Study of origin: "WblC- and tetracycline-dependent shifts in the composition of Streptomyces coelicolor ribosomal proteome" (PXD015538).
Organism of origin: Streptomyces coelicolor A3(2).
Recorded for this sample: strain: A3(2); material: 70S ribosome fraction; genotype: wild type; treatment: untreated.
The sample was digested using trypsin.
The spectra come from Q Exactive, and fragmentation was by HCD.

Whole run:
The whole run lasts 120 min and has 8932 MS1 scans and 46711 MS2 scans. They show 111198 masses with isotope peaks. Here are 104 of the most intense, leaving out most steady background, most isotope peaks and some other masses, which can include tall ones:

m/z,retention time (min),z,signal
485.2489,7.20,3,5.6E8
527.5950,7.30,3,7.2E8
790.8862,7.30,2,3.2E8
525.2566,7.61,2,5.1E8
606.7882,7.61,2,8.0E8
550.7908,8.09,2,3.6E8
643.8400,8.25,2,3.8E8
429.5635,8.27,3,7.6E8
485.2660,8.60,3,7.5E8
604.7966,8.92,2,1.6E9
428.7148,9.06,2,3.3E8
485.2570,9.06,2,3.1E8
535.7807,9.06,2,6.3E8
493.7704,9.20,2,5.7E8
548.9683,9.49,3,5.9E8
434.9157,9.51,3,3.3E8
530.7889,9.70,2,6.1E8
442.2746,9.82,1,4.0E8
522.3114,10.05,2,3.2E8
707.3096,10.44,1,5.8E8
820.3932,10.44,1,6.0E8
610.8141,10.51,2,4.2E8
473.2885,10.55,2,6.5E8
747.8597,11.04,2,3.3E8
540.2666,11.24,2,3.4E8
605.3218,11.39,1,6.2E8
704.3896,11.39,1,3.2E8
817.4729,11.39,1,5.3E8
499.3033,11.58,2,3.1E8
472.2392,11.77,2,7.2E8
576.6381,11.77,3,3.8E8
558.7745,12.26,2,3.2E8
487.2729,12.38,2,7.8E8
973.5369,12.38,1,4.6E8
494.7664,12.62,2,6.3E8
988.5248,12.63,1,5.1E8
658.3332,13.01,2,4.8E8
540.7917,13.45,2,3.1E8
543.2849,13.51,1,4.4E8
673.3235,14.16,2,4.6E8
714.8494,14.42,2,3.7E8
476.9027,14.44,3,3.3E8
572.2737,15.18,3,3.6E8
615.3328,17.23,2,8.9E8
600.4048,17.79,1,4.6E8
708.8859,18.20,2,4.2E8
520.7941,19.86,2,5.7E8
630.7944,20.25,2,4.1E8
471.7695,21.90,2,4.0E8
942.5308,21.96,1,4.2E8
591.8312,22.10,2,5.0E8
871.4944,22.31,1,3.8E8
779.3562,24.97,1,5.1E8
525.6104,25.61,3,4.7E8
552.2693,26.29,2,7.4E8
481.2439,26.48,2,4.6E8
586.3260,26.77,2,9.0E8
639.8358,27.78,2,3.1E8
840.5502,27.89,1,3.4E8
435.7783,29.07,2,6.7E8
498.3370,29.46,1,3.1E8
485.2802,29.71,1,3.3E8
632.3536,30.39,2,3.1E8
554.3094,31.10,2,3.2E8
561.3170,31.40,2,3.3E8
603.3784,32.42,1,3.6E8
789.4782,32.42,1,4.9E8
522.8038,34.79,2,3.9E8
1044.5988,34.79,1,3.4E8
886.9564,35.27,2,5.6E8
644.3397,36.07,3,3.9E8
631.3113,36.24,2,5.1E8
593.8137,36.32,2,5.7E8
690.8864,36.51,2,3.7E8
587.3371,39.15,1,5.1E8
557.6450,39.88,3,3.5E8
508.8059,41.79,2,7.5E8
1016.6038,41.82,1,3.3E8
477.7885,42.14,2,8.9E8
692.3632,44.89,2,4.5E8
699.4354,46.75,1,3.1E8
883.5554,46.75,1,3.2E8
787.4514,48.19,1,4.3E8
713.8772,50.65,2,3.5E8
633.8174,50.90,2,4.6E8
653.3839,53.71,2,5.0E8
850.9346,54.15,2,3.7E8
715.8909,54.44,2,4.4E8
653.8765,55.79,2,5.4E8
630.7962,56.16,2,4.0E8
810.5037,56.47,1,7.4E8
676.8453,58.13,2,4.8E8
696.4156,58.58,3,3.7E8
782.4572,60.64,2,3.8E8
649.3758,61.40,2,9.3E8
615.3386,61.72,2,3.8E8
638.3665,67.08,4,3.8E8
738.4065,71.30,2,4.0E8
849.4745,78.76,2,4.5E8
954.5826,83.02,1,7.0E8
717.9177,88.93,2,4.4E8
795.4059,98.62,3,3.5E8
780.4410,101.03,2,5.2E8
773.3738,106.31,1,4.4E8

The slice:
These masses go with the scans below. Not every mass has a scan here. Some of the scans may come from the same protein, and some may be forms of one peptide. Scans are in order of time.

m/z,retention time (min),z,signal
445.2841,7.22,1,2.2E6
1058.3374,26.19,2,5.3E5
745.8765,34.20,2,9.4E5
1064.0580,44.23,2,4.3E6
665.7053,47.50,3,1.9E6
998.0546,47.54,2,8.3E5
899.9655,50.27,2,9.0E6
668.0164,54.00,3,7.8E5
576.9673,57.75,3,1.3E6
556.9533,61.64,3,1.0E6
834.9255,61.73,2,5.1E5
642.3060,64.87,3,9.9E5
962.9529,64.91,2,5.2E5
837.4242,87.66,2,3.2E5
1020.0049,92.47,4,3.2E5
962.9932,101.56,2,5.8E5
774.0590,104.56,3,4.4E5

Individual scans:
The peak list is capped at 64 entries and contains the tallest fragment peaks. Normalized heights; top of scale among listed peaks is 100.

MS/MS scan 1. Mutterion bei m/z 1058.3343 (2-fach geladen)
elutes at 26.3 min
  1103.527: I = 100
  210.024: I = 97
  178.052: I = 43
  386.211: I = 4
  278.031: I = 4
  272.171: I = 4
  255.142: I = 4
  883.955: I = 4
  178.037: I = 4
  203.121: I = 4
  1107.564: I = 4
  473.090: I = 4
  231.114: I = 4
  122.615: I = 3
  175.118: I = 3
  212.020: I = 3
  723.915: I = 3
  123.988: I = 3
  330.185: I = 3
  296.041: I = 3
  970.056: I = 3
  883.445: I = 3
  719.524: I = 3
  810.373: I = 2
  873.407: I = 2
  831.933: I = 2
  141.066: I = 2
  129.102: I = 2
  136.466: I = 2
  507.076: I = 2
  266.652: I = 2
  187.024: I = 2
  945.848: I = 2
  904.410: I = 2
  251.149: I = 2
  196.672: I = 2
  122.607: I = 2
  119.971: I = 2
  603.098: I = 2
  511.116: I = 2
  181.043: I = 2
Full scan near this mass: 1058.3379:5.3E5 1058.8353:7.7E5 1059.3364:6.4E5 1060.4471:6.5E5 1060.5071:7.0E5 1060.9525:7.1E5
Matched peaks: none
Plausible peptides: unknown

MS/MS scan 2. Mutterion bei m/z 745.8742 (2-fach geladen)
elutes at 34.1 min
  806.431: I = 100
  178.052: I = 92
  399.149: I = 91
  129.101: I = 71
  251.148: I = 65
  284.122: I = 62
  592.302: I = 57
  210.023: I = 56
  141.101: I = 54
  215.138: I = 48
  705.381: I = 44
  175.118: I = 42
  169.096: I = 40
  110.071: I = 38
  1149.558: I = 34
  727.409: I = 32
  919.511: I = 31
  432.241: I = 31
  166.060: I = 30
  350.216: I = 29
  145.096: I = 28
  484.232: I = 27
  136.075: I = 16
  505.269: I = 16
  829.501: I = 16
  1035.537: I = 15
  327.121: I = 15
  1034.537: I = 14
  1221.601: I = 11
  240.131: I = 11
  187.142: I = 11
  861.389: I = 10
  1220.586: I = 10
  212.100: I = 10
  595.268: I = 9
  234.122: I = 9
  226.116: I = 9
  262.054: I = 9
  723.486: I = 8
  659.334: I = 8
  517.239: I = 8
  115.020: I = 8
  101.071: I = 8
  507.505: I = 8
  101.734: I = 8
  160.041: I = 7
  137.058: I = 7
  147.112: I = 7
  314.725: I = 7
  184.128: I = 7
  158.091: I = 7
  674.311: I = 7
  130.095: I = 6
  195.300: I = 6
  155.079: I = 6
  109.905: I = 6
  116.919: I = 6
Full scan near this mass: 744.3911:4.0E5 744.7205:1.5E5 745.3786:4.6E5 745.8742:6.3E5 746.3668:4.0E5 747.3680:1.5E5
Matched peaks: y1 (175.118); y5 (505.269); y6 (592.302); y7 (705.381); y8 (806.431); y9 (919.511); y10 (1034.537); y11 (1149.558); y12 (1220.586); y13^2+ (659.334); y1-NH3 (158.091); b2-H2O (155.079); a2 (145.096); APA internal (240.131); PAD internal (284.122); PADD internal (399.149); y10 13C (1035.537)
Plausible peptides:
1. TAPADDITLSTASAR selected as M+1 (99%)

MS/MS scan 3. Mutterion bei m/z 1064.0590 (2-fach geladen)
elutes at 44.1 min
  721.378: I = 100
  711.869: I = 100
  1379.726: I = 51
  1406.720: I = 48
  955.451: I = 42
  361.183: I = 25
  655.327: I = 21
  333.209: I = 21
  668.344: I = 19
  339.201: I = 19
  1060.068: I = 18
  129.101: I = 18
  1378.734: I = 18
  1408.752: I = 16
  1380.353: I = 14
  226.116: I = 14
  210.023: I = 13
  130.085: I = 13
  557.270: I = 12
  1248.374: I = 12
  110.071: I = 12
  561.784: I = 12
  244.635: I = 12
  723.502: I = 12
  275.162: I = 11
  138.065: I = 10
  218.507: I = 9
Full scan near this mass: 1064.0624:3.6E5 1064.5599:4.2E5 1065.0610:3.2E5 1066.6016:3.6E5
Matched peaks: y3 (333.209); y7 (721.378); b6 (668.344); b9 (955.451); b13 (1406.720); y1-H2O (129.101); y1-NH3 (130.085); a13 (1378.734); PAG internal (226.116); PIQ internal (339.201)
Plausible peptides:
1. TARNPQTGEPIQIPAGYSVK (60%)
2. none of these (40%)

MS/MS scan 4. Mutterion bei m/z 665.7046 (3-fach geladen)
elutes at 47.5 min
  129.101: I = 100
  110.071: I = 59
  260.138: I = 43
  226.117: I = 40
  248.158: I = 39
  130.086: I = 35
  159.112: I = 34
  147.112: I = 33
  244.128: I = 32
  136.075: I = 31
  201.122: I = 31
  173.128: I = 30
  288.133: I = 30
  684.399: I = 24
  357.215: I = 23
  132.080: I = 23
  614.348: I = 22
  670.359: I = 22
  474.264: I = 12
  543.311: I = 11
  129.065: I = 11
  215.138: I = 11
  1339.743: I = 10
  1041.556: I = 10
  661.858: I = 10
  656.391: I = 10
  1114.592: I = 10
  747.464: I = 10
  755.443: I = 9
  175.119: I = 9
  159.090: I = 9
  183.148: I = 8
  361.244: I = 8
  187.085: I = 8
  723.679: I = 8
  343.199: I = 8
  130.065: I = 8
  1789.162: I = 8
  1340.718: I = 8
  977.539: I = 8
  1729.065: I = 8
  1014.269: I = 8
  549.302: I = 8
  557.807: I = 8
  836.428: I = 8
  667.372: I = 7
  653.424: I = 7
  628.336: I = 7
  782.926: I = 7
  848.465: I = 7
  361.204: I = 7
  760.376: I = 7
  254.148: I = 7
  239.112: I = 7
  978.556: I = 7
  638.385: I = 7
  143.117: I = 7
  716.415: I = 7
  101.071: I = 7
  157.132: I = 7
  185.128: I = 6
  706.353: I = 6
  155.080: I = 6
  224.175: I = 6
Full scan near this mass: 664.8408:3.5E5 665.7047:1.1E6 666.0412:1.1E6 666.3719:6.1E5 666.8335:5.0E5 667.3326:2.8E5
Matched peaks: y1 (147.112); y2 (248.158); y3 (361.244); y7 (747.464); y9 (977.539); y10 (1114.592); y10^2+ (557.807); y12^2+ (670.359); y15^2+ (848.465); b2 (201.122); b5 (543.311); b6 (656.391); y1-H2O (129.101); y1-NH3 (130.086); y10-NH3^2+ (549.302); y12-NH3^2+ (661.858); b6-H2O (638.385); a2 (173.128); VDK internal (343.199); PQHTEL internal (706.353); Imm-Q (101.071); Imm-H (110.071)
Plausible peptides:
1. LSVDKLPQHTELTTALTK (99%)

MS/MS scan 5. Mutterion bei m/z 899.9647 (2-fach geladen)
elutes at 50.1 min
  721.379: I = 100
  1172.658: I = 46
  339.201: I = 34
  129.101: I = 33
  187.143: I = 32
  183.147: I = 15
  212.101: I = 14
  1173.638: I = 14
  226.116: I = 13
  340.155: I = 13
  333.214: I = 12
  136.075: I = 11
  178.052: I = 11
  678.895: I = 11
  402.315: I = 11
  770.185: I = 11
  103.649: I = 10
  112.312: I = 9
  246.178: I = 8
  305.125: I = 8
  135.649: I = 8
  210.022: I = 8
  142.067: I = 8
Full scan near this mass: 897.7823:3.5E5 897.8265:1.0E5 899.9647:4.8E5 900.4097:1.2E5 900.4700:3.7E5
Matched peaks: y2 (246.178); y3 (333.214); y7 (721.379); y11 (1172.658); b2 (212.101); b3 (340.155); y1-H2O (129.101); PQ internal (226.116); PIQ internal (339.201); Imm-Y (136.075)
Plausible peptides:
1. NPQTGEPIQIPAGYSVK (90%)

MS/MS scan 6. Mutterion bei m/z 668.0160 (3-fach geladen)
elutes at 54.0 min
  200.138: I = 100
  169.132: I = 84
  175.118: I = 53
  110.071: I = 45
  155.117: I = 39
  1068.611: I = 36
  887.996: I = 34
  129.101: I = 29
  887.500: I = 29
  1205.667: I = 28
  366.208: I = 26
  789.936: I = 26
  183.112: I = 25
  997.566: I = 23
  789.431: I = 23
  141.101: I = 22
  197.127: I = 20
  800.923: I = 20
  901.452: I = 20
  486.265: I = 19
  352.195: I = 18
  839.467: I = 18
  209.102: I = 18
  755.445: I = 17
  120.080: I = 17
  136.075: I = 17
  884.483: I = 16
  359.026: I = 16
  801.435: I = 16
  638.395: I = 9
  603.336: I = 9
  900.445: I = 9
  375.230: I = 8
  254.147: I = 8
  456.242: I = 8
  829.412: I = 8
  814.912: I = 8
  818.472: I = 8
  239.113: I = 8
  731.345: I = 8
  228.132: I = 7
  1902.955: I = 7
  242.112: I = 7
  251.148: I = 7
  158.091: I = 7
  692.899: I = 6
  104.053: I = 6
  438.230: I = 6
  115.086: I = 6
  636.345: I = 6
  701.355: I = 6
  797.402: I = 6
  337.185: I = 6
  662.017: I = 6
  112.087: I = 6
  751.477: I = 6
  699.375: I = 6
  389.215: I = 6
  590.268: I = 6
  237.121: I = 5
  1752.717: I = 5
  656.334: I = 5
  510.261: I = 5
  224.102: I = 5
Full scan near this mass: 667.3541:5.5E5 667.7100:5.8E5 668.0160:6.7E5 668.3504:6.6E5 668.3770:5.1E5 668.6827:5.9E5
Matched peaks: y1 (175.118); y3 (375.230); y6^2+ (366.208); y12^2+ (636.345); y13^2+ (692.899); y15^2+ (800.923); b6 (731.345); b8 (901.452); y1-NH3 (158.091); y4-H2O (486.265); y7-NH3 (829.412); y8-NH3 (900.445); parent-H2O^3+ (662.017); Imm-M (104.053); Imm-R-NH3 (112.087)
Plausible peptides:
1. MNRSELVAALADRAEVTR (90%)
Probable second peptide in the scan: NIPVGTTIHAIELRPGGGAK (3+), giving b2 (228.132); y8 (755.445); y9 (884.483); y10 (997.566); y11 (1068.611); y12 (1205.667)

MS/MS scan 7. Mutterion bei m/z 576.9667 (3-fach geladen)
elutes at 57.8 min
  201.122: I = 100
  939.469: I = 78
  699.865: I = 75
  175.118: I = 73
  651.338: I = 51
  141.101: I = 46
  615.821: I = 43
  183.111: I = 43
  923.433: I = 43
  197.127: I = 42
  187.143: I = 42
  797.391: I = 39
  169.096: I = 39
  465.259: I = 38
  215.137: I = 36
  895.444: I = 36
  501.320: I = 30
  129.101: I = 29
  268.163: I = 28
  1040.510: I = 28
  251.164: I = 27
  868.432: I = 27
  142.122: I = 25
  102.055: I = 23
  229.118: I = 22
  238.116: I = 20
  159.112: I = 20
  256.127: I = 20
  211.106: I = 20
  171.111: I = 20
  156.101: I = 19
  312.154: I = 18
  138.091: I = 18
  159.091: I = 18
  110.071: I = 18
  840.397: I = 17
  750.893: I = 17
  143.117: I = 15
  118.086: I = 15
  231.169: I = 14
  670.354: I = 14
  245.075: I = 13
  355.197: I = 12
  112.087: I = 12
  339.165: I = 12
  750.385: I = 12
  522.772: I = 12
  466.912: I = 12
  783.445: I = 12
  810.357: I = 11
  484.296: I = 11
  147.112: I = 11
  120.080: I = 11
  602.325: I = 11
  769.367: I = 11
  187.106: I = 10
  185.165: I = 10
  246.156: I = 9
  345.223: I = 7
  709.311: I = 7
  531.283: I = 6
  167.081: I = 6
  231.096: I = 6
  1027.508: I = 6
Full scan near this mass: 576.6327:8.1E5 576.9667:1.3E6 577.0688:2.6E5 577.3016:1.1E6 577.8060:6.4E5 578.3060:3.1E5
Matched peaks: y1 (175.118); y4 (501.320); y4^2+ (251.164); y8^2+ (465.259); y9^2+ (522.772); y11^2+ (615.821); y12^2+ (651.338); y13^2+ (699.865); y13^3+ (466.912); y14^2+ (750.385); b2 (229.118); y4-NH3 (484.296); y6-NH3 (670.354); y7-NH3 (783.445); y9-NH3 (1027.508); b2-H2O (211.106); b3-H2O (312.154); a1 (102.055); a2 (201.122); PAS-H2O internal (238.116); PAS internal (256.127); PASV internal (355.197); Imm-R-NH3 (112.087); y14^2+ 13C (750.893)
Plausible peptides:
1. EVTPASVDELADAVRR selected as M+1 (99%)

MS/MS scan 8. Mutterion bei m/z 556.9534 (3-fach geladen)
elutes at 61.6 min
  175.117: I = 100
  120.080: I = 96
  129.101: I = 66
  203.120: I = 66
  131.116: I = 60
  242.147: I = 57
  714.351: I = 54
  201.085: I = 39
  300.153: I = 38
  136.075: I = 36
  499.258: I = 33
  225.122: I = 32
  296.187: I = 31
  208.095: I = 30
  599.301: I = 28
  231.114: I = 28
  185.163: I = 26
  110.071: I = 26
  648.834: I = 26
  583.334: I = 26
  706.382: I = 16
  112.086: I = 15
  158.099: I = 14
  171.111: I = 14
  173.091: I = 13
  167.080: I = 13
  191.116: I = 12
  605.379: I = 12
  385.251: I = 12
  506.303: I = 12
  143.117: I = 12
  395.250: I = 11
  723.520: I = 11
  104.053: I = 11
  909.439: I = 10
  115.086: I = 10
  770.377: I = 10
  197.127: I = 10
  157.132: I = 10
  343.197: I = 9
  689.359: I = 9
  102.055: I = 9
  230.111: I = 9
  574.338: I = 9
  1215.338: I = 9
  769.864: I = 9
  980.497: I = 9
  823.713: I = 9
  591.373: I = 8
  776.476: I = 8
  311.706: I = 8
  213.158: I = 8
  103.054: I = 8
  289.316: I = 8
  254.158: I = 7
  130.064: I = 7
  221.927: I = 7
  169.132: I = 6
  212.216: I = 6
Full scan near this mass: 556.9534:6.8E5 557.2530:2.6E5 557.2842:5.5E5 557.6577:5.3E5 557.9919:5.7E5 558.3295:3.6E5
Matched peaks: y1 (175.117); y4 (591.373); y4^2+ (296.187); y8^2+ (499.258); y10^2+ (599.301); y11^2+ (648.834); y12^2+ (714.351); b2 (242.147); y4-NH3 (574.338); y5-NH3 (689.359); y7-NH3 (909.439); y8-NH3 (980.497); y13-NH3^2+ (769.864); b2-NH3 (225.122); VA-CO internal (143.117); VA internal (171.111); AE-CO internal (173.091); AE internal (201.085); MV-CO internal (203.120); MV internal (231.114); VAE internal (300.153); Imm-E (102.055); Imm-M (104.053); Imm-R-NH3 (112.086); Imm-F (120.080); Imm-Y (136.075)
Plausible peptides:
1. LQMVAEAGYDFIRR (90%)

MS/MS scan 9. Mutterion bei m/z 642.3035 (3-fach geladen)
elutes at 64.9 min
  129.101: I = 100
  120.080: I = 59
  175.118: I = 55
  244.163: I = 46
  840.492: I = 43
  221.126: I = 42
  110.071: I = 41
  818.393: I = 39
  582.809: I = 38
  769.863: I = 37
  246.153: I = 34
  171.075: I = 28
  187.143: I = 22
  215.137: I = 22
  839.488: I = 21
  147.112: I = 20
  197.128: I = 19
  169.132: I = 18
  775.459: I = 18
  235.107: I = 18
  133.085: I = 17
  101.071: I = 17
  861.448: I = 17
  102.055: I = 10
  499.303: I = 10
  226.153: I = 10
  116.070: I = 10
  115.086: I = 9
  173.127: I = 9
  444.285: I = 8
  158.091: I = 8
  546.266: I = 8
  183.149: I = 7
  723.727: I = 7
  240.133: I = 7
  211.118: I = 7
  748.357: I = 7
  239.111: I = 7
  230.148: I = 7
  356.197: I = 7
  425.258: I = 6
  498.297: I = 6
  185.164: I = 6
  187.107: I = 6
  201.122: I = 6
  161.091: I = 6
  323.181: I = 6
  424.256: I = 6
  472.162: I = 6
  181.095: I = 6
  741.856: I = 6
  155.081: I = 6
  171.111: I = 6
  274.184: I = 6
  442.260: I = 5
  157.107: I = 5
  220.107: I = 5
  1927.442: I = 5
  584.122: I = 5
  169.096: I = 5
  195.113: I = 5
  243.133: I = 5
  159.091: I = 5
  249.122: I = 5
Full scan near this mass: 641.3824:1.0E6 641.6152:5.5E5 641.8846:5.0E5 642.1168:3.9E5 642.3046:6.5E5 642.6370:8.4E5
Matched peaks: y1 (175.118); y2 (246.153); y6 (748.357); y7 (861.448); y9^2+ (582.809); y13^2+ (769.863); y14^2+ (818.393); y1-H2O (157.107); y1-NH3 (158.091); b2-H2O (171.075); a2 (161.091); PGSDD internal (472.162); Imm-E (102.055); Imm-F (120.080)
Plausible peptides:
1. TSTPGSDDFRIIMEEAR (90%)

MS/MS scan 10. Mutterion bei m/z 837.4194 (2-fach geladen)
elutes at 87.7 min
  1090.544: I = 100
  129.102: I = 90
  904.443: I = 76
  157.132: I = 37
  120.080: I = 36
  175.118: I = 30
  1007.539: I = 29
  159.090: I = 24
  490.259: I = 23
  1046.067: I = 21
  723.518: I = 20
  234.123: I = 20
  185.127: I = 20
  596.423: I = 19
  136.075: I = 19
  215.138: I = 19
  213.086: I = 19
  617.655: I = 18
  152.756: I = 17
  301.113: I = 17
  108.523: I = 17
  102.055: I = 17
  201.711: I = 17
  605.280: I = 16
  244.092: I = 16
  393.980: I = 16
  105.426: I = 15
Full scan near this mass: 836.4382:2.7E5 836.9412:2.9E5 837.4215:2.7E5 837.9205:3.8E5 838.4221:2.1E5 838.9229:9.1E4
Matched peaks: y1 (175.118); y4 (490.259); y5 (605.280); y7 (904.443); y9 (1090.544); b2 (185.127); a2 (157.132); DQ internal (244.092); DQG internal (301.113); Imm-W (159.090)
Plausible peptides:
1. LADQGVSVWLDDLSR (90%)

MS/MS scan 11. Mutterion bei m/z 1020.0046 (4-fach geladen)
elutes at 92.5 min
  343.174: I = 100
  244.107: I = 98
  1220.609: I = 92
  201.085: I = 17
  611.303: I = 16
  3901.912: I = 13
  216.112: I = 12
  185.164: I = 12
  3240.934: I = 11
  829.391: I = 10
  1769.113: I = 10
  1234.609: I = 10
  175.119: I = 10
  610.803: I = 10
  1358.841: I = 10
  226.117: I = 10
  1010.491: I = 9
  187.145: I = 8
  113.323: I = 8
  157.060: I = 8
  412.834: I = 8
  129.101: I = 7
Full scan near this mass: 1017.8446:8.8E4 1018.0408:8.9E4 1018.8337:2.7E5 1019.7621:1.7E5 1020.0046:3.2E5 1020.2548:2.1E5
Matched peaks: none
Plausible peptides: no peptide assigned

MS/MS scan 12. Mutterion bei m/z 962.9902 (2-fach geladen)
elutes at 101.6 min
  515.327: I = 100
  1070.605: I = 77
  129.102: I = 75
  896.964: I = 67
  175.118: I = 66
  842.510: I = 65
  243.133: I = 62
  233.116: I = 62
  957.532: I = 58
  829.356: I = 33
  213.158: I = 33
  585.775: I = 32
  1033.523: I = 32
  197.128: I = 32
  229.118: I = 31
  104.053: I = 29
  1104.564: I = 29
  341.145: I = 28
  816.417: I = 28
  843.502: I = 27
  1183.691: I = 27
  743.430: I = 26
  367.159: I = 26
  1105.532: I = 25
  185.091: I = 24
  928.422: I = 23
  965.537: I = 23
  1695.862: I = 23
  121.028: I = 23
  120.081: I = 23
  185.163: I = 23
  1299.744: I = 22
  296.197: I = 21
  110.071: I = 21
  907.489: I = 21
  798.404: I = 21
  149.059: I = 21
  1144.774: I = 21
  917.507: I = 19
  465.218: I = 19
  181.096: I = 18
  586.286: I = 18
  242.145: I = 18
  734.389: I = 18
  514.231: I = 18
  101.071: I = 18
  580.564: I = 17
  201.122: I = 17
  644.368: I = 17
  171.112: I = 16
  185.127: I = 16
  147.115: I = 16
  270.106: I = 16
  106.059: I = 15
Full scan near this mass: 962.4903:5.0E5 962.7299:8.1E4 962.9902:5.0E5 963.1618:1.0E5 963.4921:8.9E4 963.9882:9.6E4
Matched peaks: y1 (175.118); y4 (515.327); y6 (743.430); y7 (842.510); y8 (957.532); y9 (1070.605); y10 (1183.691); y15 (1695.862); y16^2+ (896.964); GPD internal (270.106); PGPD internal (367.159); Imm-Q (101.071); Imm-M (104.053)
Plausible peptides:
1. MPGPDQDLLDVLDLVQR selected as M+1 (99%)

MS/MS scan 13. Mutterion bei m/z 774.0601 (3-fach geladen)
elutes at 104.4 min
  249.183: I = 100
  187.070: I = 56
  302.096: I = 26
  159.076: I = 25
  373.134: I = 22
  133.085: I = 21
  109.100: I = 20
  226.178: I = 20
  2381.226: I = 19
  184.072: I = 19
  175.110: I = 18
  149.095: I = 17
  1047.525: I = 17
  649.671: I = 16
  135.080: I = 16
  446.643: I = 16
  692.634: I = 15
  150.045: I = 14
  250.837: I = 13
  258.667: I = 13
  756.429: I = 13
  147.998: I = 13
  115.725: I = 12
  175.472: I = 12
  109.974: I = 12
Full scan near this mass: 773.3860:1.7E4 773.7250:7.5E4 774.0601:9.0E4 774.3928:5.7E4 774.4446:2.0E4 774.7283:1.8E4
Matched peaks: y10 (1047.525); b2 (187.070); b3 (302.096); b4 (373.134); a2 (159.076)
Plausible peptides:
1. DADAVLAAFAEVVGDIVSKGDEK selected as M+1 (60%)
2. none of these (40%)

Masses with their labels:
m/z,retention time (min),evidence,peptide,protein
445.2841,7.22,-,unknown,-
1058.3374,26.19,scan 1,unknown,-
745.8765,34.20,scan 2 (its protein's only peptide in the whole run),TAPADDITLSTASAR selected as M+1,FAD-dependent oxidoreductase (O50531) (rests on one peptide)
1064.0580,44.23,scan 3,TARNPQTGEPIQIPAGYSVK (uncertain),"hup1, if the peptide is right"
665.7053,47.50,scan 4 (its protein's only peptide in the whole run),LSVDKLPQHTELTTALTK,Membrane protein (Q9K3U5) (rests on one peptide)
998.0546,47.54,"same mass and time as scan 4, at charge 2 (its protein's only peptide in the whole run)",LSVDKLPQHTELTTALTK,Membrane protein (Q9K3U5) (rests on one peptide)
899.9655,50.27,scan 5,NPQTGEPIQIPAGYSVK,hup1
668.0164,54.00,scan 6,MNRSELVAALADRAEVTR,hup1
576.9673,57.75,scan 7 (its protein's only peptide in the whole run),EVTPASVDELADAVRR selected as M+1,FAD-dependent oxidoreductase (O50531) (rests on one peptide)
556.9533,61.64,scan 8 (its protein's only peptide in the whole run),LQMVAEAGYDFIRR,atpB (rests on one peptide)
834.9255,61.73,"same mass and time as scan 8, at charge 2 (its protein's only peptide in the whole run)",LQMVAEAGYDFIRR,atpB (rests on one peptide)
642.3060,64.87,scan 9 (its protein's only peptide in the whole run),TSTPGSDDFRIIMEEAR,Membrane protein (Q9EWF8) (rests on one peptide)
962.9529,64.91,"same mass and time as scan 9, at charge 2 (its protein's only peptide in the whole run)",TSTPGSDDFRIIMEEAR,Membrane protein (Q9EWF8) (rests on one peptide)
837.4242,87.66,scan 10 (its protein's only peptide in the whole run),LADQGVSVWLDDLSR,tal1 (rests on one peptide)
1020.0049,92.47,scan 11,unknown,-
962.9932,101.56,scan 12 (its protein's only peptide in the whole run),MPGPDQDLLDVLDLVQR selected as M+1,Membrane protein (Q9EWF8) (rests on one peptide)
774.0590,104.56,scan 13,DADAVLAAFAEVVGDIVSKGDEK selected as M+1 (uncertain),"hup1, if the peptide is right"

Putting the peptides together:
- Scans 2 and 7: 2 peptides of FAD-dependent oxidoreductase (SCO5857, O50531). These scans cover residues 32-47 and 351-365 of its 445 residues.
- Scans 5 and 6: 2 peptides of DNA-binding protein HU 1 (hup1, P0A3H5). These scans cover residues 1-18 and 63-79 of its 93 residues. Scans 3 and 13 may belong here too.
- Scans 9 and 12: 2 peptides of Membrane protein (SCO4957, Q9EWF8). These scans cover residues 56-72 and 152-168 of its 372 residues.